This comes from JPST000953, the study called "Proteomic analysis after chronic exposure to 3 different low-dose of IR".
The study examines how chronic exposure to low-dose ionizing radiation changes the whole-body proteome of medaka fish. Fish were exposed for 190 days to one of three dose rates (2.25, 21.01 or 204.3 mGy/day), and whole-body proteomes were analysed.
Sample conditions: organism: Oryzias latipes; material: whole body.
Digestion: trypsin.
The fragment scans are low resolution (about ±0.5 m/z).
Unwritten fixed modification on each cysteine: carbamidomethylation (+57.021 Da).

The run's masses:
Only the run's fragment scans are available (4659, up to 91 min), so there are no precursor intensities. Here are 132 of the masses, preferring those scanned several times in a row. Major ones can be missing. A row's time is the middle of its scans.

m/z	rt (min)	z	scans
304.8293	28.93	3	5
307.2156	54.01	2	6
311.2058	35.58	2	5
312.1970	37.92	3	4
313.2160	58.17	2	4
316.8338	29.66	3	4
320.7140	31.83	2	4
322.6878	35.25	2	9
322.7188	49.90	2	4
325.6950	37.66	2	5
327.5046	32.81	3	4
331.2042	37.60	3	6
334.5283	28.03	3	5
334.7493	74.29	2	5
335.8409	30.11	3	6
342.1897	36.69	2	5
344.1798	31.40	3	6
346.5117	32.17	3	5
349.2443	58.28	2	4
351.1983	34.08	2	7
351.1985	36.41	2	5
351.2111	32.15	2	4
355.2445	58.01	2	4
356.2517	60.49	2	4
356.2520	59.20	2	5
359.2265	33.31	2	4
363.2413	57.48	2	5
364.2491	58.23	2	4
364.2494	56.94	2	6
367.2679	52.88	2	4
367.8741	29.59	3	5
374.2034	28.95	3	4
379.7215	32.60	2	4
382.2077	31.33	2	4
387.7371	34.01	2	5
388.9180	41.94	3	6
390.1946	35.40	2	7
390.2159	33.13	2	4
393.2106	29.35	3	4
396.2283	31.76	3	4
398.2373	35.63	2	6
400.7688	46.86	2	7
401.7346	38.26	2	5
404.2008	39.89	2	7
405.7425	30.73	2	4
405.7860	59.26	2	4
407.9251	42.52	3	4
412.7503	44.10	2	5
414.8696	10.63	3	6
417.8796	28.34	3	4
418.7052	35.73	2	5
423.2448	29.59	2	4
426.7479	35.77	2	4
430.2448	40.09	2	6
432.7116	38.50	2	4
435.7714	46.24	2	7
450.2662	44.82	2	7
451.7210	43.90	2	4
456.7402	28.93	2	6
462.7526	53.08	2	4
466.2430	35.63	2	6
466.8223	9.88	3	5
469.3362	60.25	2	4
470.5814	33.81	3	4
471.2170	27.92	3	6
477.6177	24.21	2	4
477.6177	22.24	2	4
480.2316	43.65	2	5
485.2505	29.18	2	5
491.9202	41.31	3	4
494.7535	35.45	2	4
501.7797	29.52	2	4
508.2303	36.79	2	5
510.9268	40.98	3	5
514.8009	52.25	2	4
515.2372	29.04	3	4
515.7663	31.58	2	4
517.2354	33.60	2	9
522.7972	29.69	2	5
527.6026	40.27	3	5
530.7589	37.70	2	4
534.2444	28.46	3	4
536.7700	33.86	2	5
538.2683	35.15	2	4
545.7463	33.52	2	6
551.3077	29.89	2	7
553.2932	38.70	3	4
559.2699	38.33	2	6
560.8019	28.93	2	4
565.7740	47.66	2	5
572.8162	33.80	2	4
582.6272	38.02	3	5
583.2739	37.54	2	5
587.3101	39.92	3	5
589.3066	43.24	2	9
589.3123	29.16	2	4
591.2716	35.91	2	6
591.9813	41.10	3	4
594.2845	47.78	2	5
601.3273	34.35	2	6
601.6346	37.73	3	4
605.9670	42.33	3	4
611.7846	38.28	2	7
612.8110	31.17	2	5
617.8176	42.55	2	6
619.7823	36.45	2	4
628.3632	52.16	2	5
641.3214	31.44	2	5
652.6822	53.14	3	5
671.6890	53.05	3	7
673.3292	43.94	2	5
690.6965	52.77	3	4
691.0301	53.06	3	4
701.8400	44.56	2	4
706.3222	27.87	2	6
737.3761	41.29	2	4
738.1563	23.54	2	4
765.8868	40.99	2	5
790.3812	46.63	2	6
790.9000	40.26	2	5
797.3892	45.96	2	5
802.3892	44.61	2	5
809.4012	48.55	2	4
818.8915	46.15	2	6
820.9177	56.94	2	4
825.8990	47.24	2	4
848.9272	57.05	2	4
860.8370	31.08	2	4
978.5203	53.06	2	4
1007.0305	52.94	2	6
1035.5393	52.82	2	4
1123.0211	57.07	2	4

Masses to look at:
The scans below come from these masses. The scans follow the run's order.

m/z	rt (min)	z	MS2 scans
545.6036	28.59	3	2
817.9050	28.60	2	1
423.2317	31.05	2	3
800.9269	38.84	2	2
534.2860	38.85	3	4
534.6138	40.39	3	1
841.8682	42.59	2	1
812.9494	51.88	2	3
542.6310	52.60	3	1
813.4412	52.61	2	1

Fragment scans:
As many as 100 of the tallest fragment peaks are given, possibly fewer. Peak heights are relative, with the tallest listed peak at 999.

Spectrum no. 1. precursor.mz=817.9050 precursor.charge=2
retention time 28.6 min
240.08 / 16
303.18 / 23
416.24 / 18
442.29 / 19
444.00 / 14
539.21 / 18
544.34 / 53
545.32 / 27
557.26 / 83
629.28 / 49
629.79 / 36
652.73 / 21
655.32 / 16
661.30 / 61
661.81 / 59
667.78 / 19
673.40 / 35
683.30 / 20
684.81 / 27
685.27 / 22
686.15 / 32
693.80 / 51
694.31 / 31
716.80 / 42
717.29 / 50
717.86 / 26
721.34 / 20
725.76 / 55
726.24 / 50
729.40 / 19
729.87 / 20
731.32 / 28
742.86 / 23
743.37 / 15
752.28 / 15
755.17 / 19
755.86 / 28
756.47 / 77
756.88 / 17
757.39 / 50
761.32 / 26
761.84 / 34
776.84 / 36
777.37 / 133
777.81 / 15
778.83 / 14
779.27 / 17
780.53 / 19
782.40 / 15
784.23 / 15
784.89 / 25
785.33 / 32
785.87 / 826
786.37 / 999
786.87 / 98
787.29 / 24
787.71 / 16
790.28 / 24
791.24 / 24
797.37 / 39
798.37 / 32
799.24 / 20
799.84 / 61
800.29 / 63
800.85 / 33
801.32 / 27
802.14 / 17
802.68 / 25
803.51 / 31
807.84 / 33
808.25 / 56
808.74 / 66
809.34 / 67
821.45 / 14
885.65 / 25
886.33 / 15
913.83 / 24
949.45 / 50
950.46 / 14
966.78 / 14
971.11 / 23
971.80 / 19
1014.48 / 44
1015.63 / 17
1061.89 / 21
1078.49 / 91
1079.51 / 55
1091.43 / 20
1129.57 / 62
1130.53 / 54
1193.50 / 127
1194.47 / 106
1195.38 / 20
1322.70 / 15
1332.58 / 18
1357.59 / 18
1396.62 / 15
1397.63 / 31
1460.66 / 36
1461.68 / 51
Annotation:
303.18  y2
544.34  y4
673.40  y5
949.45  y7
1078.49  y8
1193.50  y9
661.30  y10++
557.26  b5
1091.43  b9
1460.66  b12
797.37  b7-H2O
950.46  y7 iso1
1079.51  y8 iso1
1194.47  y9 iso1
Candidates: {"LAEKDEEM[Oxidation]EQIKR": 0.99}

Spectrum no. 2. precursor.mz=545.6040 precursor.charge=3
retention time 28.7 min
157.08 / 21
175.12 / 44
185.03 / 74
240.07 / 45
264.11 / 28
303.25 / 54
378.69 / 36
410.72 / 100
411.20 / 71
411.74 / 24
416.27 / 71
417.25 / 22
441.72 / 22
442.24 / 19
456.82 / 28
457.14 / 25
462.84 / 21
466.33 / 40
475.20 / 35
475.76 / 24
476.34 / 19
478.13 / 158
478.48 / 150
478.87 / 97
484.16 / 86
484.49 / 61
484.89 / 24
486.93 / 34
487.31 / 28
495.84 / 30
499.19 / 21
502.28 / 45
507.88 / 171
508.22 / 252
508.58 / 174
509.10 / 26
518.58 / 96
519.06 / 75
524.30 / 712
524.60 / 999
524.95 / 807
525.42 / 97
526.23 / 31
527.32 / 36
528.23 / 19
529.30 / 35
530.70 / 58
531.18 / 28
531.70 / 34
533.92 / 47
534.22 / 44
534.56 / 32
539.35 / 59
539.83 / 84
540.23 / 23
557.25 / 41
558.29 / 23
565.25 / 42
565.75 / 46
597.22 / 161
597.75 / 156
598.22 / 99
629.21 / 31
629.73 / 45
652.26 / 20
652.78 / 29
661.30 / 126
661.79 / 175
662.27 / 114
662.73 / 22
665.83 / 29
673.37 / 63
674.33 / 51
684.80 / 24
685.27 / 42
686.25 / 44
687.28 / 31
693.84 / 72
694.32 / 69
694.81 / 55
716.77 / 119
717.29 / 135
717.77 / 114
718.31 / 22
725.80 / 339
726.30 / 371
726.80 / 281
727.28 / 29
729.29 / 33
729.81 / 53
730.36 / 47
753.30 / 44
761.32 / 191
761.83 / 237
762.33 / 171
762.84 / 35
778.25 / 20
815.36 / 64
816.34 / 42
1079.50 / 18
The same neutral mass as scan 1, at another charge and at about the same time. Shared peaks include that scan's b5, y2, y5 and y10++.
Annotation:
175.12  y1
303.25  y2
416.27  y3
673.37  y5
410.72  y6++
597.22  y9++
661.79  y10++
726.30  y11++
761.83  y12++
508.22  y12+++
185.03  b2
442.24  b4
557.25  b5
686.25  b6
815.36  b7
417.25  y3 iso1
816.34  b7 iso1
Candidates: {"LAEKDEEM[Oxidation]EQIKR": 0.99}

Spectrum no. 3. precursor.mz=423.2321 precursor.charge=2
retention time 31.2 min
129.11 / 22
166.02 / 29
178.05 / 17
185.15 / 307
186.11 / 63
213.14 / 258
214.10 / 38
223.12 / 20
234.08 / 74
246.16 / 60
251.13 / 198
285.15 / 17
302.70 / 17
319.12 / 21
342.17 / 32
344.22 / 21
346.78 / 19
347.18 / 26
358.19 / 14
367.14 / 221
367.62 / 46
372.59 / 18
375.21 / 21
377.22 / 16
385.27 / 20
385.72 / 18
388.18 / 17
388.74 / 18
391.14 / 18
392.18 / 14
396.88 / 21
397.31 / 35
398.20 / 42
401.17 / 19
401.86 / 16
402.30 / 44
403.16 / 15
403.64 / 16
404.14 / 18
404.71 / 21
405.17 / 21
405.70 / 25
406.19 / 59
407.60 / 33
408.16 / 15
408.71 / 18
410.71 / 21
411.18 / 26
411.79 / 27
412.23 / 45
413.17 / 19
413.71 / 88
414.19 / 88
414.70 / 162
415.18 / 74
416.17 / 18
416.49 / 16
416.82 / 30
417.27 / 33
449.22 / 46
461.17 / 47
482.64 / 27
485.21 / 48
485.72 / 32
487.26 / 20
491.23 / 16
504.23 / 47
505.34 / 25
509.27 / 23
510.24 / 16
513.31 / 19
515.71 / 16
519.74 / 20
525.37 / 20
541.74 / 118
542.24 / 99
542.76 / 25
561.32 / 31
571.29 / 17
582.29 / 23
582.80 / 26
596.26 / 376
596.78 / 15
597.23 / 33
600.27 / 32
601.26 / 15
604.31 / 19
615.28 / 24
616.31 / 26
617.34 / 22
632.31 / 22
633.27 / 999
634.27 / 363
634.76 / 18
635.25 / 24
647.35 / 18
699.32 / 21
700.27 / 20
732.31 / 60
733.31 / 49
Annotation:
246.16  y2
375.21  y3
504.23  y4
633.27  y5
732.31  y6
367.14  y6++
213.14  b2
342.17  b3
600.27  b5
699.32  b6
129.11  y1-H2O
615.28  y5-H2O
616.31  y5-NH3
582.29  b5-H2O
185.15  a2
414.19  parent-H2O++
601.26  b5 iso1
634.27  y5 iso1
Candidates: {"LVEEEVK": 0.90}

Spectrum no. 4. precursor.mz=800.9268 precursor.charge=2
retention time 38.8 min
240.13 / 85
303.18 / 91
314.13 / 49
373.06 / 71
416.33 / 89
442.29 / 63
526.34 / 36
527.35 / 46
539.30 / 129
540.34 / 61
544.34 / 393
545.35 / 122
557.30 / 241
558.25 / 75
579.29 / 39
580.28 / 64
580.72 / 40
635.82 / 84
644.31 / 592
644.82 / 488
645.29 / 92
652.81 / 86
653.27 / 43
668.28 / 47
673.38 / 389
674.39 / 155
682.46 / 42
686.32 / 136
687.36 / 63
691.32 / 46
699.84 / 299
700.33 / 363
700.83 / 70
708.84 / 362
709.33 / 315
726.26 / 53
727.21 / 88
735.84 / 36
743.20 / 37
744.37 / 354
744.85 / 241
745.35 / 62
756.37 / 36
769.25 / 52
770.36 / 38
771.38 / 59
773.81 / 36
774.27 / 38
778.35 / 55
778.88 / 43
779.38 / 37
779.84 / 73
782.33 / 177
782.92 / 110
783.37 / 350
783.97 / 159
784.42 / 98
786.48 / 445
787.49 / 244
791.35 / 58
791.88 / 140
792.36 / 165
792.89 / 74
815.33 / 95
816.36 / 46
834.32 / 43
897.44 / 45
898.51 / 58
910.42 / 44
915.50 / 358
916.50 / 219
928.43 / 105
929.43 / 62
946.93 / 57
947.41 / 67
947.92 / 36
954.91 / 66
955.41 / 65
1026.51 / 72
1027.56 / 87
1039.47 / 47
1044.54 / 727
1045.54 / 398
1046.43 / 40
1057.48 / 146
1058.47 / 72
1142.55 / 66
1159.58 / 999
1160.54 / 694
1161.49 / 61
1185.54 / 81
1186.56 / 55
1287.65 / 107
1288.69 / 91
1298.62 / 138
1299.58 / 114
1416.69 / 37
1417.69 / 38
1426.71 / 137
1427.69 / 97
Annotation:
303.18  y2
416.33  y3
544.34  y4
673.38  y5
786.48  y6
915.50  y7
1044.54  y8
1159.58  y9
580.28  y9++
1287.65  y10
644.31  y10++
1416.69  y11
708.84  y11++
744.37  y12++
314.13  b3
442.29  b4
557.30  b5
686.32  b6
815.33  b7
928.43  b8
1057.48  b9
1185.54  b10
1298.62  b11
1426.71  b12
526.34  y4-H2O
527.35  y4-NH3
897.44  y7-H2O
898.51  y7-NH3
1026.51  y8-H2O
1027.56  y8-NH3
1142.55  y9-NH3
699.84  y11-H2O++
539.30  b5-H2O
668.28  b6-H2O
910.42  b8-H2O
1039.47  b9-H2O
791.88  parent-H2O++
545.35  y4 iso1
558.25  b5 iso1
674.39  y5 iso1
687.36  b6 iso1
787.49  y6 iso1
816.36  b7 iso1
916.50  y7 iso1
929.43  b8 iso1
1045.54  y8 iso1
1058.47  b9 iso1
1160.54  y9 iso1
1186.56  b10 iso1
1288.69  y10 iso1
1299.58  b11 iso1
1417.69  y11 iso1
1427.69  b12 iso1
Candidates: {"IAEKDEEIEQLKR": 0.50, "LAEKDEEIEQIKR": 0.50}
The sequence fits with Ile and with Leu.

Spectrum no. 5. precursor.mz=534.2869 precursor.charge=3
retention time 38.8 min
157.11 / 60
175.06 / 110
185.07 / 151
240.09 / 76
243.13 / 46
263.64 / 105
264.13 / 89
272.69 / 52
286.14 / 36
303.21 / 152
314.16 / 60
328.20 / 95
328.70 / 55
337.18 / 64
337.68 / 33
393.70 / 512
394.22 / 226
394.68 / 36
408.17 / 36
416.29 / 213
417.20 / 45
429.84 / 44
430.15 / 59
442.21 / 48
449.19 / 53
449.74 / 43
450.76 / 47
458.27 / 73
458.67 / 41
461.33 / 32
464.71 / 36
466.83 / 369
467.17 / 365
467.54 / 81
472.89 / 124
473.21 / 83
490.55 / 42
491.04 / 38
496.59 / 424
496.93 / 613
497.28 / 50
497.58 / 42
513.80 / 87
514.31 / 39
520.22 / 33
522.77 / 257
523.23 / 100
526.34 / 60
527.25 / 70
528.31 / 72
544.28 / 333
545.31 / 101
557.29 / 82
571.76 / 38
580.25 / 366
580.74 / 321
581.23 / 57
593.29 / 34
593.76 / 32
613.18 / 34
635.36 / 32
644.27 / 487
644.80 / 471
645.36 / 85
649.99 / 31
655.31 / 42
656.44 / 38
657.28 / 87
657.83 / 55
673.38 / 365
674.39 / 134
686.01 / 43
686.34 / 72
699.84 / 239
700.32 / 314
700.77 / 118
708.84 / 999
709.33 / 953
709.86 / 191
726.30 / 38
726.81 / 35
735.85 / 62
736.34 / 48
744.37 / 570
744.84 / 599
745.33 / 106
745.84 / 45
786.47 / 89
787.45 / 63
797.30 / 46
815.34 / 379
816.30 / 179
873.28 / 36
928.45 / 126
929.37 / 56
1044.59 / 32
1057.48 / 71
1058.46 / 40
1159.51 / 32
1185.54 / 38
Annotation:
175.06  y1
303.21  y2
416.29  y3
544.28  y4
272.69  y4++
673.38  y5
337.18  y5++
786.47  y6
393.70  y6++
458.27  y7++
1044.59  y8
522.77  y8++
1159.51  y9
580.25  y9++
644.27  y10++
708.84  y11++
472.89  y11+++
744.84  y12++
496.93  y12+++
185.07  b2
314.16  b3
442.21  b4
557.29  b5
686.34  b6
815.34  b7
408.17  b7++
928.45  b8
464.71  b8++
1057.48  b9
1185.54  b10
593.29  b10++
649.99  b11++
526.34  y4-H2O
513.80  y8-H2O++
699.84  y11-H2O++
797.30  b7-H2O
417.20  y3 iso1
545.31  y4 iso1
674.39  y5 iso1
816.30  b7 iso1
929.37  b8 iso1
1058.46  b9 iso1
Candidates: {"IAEKDEEIEQLKR": 0.50, "LAEKDEEIEQIKR": 0.50}
The sequence fits with Ile and with Leu.

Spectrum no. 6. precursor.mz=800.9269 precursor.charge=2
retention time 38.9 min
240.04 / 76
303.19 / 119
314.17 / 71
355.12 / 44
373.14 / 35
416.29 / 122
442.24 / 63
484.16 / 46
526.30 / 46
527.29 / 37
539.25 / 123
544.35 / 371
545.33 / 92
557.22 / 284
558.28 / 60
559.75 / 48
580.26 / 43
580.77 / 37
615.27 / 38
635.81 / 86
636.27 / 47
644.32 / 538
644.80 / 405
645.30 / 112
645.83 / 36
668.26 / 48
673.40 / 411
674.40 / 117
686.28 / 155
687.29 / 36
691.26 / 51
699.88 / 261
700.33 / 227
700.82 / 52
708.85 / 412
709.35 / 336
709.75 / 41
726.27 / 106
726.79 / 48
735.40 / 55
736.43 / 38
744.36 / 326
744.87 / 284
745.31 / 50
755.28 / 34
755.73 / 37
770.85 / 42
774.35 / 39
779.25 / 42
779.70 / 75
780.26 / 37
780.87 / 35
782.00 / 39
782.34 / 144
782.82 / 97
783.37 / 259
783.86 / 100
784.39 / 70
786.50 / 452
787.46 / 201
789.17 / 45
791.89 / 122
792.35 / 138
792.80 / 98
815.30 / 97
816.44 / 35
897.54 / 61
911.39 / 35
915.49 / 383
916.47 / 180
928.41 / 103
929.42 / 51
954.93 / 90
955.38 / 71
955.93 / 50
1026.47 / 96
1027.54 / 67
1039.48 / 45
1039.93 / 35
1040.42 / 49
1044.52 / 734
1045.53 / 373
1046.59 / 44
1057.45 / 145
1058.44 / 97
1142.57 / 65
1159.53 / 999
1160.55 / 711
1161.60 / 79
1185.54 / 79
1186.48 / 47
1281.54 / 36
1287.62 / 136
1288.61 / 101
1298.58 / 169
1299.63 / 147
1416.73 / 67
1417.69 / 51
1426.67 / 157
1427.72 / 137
Annotation:
303.19  y2
416.29  y3
544.35  y4
673.40  y5
786.50  y6
915.49  y7
1044.52  y8
1159.53  y9
580.26  y9++
1287.62  y10
644.32  y10++
1416.73  y11
708.85  y11++
744.36  y12++
314.17  b3
442.24  b4
557.22  b5
686.28  b6
815.30  b7
928.41  b8
1057.45  b9
1185.54  b10
1298.58  b11
1426.67  b12
526.30  y4-H2O
897.54  y7-H2O
1026.47  y8-H2O
1142.57  y9-NH3
699.88  y11-H2O++
539.25  b5-H2O
668.26  b6-H2O
911.39  b8-NH3
1039.48  b9-H2O
1040.42  b9-NH3
1281.54  b11-NH3
791.89  parent-H2O++
545.33  y4 iso1
558.28  b5 iso1
674.40  y5 iso1
687.29  b6 iso1
787.46  y6 iso1
816.44  b7 iso1
916.47  y7 iso1
929.42  b8 iso1
1045.53  y8 iso1
1058.44  b9 iso1
1160.55  y9 iso1
1186.48  b10 iso1
1288.61  y10 iso1
1299.63  b11 iso1
1417.69  y11 iso1
1427.72  b12 iso1
Candidates: {"IAEKDEEIEQLKR": 0.50, "LAEKDEEIEQIKR": 0.50}
The sequence fits with Ile and with Leu.

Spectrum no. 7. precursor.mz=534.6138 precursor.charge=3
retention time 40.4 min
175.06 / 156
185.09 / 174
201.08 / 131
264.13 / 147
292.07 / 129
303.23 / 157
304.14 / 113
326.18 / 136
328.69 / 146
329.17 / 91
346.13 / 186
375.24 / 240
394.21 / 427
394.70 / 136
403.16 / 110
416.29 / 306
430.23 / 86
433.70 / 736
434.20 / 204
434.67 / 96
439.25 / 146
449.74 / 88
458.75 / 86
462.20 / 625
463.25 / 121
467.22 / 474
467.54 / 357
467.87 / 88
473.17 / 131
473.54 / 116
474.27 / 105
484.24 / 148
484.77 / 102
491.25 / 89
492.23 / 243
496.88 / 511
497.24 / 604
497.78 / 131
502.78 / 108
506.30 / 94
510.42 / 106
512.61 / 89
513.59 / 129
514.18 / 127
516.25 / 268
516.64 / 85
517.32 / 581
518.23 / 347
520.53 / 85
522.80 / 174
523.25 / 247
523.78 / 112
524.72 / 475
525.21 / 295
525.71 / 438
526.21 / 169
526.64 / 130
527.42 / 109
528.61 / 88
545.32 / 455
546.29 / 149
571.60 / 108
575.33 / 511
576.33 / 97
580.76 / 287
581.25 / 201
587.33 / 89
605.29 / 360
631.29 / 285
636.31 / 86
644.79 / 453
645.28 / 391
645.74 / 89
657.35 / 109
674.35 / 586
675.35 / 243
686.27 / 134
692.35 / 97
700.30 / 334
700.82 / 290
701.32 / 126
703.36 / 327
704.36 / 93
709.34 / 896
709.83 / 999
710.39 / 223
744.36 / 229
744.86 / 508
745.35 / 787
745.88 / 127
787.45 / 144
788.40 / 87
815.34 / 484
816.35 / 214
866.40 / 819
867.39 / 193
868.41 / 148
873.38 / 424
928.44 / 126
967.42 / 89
Annotation:
175.06  y1
303.23  y2
416.29  y3
545.32  y4
674.35  y5
787.45  y6
394.21  y6++
458.75  y7++
523.25  y8++
580.76  y9++
644.79  y10++
709.83  y11++
745.35  y12++
497.24  y12+++
185.09  b2
686.27  b6
815.34  b7
928.44  b8
546.29  y4 iso1
675.35  y5 iso1
788.40  y6 iso1
816.35  b7 iso1
Candidates: {"LAEKDEEIEQ[Deamidated]IKR": 0.80, "IAEKDEEIEQ[Deamidated]LKR": 0.20}
The sequence fits with Ile and with Leu.

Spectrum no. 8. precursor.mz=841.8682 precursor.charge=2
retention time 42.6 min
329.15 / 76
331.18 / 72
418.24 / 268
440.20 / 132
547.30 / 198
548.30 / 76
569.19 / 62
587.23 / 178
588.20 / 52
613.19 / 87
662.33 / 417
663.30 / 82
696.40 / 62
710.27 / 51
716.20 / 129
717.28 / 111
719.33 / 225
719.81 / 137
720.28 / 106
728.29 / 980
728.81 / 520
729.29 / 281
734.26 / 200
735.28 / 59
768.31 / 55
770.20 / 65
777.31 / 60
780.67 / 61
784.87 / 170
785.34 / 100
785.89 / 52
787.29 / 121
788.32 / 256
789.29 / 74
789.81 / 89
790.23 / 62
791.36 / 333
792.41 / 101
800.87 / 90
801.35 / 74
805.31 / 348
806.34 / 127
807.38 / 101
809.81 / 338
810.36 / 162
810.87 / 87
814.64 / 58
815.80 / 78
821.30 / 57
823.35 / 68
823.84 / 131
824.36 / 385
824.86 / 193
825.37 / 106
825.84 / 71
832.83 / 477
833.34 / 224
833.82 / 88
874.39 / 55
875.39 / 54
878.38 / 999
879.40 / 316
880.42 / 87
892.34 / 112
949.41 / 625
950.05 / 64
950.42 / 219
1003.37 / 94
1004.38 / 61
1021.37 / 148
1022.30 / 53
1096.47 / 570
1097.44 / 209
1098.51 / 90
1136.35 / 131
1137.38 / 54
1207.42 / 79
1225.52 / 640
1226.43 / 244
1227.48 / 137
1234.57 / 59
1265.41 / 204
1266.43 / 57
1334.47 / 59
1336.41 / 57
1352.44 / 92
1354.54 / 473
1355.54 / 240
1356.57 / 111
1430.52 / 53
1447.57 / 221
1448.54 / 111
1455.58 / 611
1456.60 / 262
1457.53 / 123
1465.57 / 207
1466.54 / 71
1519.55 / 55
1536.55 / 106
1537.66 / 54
Annotation:
331.18  y3
418.24  y4
547.30  y5
662.33  y6
791.36  y7
878.38  y8
949.41  y9
1096.47  y10
1225.52  y11
613.19  y11++
1354.54  y12
1455.58  y13
728.29  y13++
784.87  y14++
329.15  b3
587.23  b5
734.26  b6
805.31  b7
892.34  b8
1021.37  b9
1136.35  b10
1265.41  b11
1352.44  b12
1465.57  b13
1536.55  b14
1207.42  y11-H2O
440.20  b4-H2O
569.19  b5-H2O
716.20  b6-H2O
787.29  b7-H2O
788.32  b7-NH3
874.39  b8-H2O
1003.37  b9-H2O
1334.47  b12-H2O
1447.57  b13-H2O
1519.55  b14-NH3
777.31  a7
832.83  parent-H2O++
548.30  y5 iso1
588.20  b5 iso1
663.30  y6 iso1
735.28  b6 iso1
789.29  b7-NH3 iso1
792.41  y7 iso1
806.34  b7 iso1
879.40  y8 iso1
1022.30  b9 iso1
1097.44  y10 iso1
1137.38  b10 iso1
1226.43  y11 iso1
1266.43  b11 iso1
1355.54  y12 iso1
1456.60  y13 iso1
1466.54  b13 iso1
1537.66  b14 iso1
Candidates: {"NLTEEM[Oxidation]ASQ[Deamidated]DESIAK": 0.99}

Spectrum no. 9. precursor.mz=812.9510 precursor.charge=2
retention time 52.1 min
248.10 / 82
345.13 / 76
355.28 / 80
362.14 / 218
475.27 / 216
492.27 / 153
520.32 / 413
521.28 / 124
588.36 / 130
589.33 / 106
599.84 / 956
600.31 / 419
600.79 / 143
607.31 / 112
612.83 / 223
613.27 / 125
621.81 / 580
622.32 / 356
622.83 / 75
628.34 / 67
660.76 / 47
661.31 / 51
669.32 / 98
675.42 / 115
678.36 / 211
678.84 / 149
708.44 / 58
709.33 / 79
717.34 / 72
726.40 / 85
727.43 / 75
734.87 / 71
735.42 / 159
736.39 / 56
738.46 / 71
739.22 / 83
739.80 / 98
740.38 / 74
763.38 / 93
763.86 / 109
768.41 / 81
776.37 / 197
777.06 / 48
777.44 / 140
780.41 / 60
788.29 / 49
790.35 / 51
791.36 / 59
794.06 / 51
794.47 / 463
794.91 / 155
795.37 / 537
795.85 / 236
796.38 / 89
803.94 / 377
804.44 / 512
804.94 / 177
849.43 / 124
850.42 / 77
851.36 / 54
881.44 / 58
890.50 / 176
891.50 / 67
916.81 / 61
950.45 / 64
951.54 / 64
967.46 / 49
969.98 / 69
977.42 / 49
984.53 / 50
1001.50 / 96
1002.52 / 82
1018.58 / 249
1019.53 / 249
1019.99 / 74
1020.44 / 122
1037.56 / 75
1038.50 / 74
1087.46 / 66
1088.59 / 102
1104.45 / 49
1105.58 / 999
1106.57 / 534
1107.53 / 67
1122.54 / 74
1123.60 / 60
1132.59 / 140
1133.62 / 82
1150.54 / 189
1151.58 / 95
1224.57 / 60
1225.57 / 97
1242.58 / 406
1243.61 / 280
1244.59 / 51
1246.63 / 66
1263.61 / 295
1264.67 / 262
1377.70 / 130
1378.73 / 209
Annotation:
248.10  y2
362.14  y3
475.27  y4
588.36  y5
675.42  y6
776.37  y7
890.50  y8
1018.58  y9
1105.58  y10
1242.58  y11
621.81  y11++
678.36  y12++
734.87  y13++
763.38  y14++
520.32  b5
607.31  b6
735.42  b7
849.43  b8
950.45  b9
1037.56  b10
1150.54  b11
1263.61  b12
1377.70  b13
739.80  b14++
345.13  y3-NH3
1001.50  y9-NH3
1087.46  y10-H2O
1224.57  y11-H2O
1225.57  y11-NH3
717.34  b7-H2O
1132.59  b11-H2O
1246.63  b12-NH3
355.28  a4
492.27  a5
1122.54  a11
803.94  parent-H2O++
521.28  b5 iso1
736.39  b7 iso1
850.42  b8 iso1
891.50  y8 iso1
1106.57  y10 iso1
1133.62  b11-H2O iso1
1151.58  b11 iso1
1243.61  y11 iso1
1264.67  b12 iso1
Candidates: {"VGLLHSQNTSLINTK": 0.50, "VGLLHSQNTSLLNTK": 0.50}
The sequence fits with Ile and with Leu.

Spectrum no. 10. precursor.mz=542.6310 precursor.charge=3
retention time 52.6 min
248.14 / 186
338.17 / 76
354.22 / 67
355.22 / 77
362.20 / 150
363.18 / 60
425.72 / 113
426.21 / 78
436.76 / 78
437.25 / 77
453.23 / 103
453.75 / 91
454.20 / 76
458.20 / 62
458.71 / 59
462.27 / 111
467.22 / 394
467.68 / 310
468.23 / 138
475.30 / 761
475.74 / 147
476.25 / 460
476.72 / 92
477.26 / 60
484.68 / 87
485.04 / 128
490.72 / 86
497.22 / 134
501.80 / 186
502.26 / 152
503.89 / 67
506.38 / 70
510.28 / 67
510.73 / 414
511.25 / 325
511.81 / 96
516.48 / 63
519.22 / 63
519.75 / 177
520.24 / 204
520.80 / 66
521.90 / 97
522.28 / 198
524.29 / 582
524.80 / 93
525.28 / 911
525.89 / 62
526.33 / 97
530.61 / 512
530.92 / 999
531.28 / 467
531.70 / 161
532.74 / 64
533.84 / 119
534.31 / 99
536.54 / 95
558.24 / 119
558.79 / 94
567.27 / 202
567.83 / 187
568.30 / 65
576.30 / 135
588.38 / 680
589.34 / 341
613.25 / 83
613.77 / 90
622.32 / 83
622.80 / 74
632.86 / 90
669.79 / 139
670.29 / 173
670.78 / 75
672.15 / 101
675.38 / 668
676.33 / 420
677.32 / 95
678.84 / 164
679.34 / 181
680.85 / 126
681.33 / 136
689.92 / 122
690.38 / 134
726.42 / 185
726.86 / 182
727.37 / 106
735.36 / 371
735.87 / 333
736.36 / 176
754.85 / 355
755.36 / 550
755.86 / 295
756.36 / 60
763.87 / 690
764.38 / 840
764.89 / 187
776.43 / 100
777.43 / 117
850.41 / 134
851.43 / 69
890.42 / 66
Annotation:
248.14  y2
362.20  y3
475.30  y4
588.38  y5
675.38  y6
338.17  y6++
776.43  y7
890.42  y8
510.28  y9++
622.32  y11++
678.84  y12++
735.36  y13++
764.38  y14++
850.41  b8
425.72  b8++
519.75  b10++
576.30  b11++
632.86  b12++
689.92  b13++
589.34  y5 iso1
851.43  b8 iso1
Candidates: {"VGLLHSQ[Deamidated]NTSLINTK": 0.90}

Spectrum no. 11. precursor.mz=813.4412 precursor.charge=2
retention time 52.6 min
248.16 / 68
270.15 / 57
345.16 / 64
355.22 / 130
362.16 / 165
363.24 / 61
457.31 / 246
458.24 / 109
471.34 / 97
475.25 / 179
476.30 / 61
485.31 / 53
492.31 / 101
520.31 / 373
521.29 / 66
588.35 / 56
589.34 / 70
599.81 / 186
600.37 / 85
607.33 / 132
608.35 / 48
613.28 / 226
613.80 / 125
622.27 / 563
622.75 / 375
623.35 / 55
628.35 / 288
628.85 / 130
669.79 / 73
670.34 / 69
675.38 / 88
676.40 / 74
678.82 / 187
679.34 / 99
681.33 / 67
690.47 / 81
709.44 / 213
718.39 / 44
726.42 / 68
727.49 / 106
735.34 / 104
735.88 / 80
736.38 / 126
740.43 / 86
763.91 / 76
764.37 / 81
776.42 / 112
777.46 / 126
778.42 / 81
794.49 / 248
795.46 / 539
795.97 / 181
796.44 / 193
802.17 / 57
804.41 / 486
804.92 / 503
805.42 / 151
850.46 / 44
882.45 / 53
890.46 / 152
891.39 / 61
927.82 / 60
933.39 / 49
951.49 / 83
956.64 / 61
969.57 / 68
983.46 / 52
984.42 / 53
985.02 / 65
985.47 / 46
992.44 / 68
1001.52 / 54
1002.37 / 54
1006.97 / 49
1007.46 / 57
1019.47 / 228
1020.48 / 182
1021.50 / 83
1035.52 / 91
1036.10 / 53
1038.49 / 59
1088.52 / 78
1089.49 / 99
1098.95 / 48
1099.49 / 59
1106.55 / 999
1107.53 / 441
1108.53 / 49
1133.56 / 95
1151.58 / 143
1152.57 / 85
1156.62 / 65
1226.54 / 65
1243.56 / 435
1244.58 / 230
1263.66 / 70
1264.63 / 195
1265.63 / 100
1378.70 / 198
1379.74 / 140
Annotation:
248.16  y2
362.16  y3
475.25  y4
588.35  y5
675.38  y6
776.42  y7
890.46  y8
1019.47  y9
1106.55  y10
1243.56  y11
622.27  y11++
678.82  y12++
735.34  y13++
763.91  y14++
270.15  b3
520.31  b5
607.33  b6
736.38  b7
850.46  b8
951.49  b9
1038.49  b10
1151.58  b11
1264.63  b12
1378.70  b13
740.43  b14++
345.16  y3-NH3
457.31  y4-H2O
1001.52  y9-H2O
1002.37  y9-NH3
1088.52  y10-H2O
1089.49  y10-NH3
1226.54  y11-NH3
589.34  b6-H2O
718.39  b7-H2O
933.39  b9-H2O
1133.56  b11-H2O
355.22  a4
492.31  a5
804.41  parent-H2O++
476.30  y4 iso1
521.29  b5 iso1
608.35  b6 iso1
891.39  y8 iso1
1107.53  y10 iso1
1152.57  b11 iso1
1244.58  y11 iso1
1265.63  b12 iso1
1379.74  b13 iso1
Candidates: {"VGLLHSQ[Deamidated]NTSLINTK": 0.50, "VGLLHSQ[Deamidated]NTSLLNTK": 0.50}
The sequence fits with Ile and with Leu.

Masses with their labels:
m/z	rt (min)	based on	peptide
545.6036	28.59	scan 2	LAEKDEEM[Oxidation]EQIKR
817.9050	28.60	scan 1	LAEKDEEM[Oxidation]EQIKR
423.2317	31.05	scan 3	LVEEEVK
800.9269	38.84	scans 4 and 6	IAEKDEEIEQLKR (I or L uncertain)
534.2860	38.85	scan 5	IAEKDEEIEQLKR (I or L uncertain)
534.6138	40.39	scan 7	LAEKDEEIEQ[Deamidated]IKR (I or L uncertain)
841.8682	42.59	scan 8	NLTEEM[Oxidation]ASQ[Deamidated]DESIAK
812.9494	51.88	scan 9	VGLLHSQNTSLINTK (I or L uncertain)
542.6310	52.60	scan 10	VGLLHSQ[Deamidated]NTSLINTK
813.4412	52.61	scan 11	VGLLHSQ[Deamidated]NTSLINTK (I or L uncertain)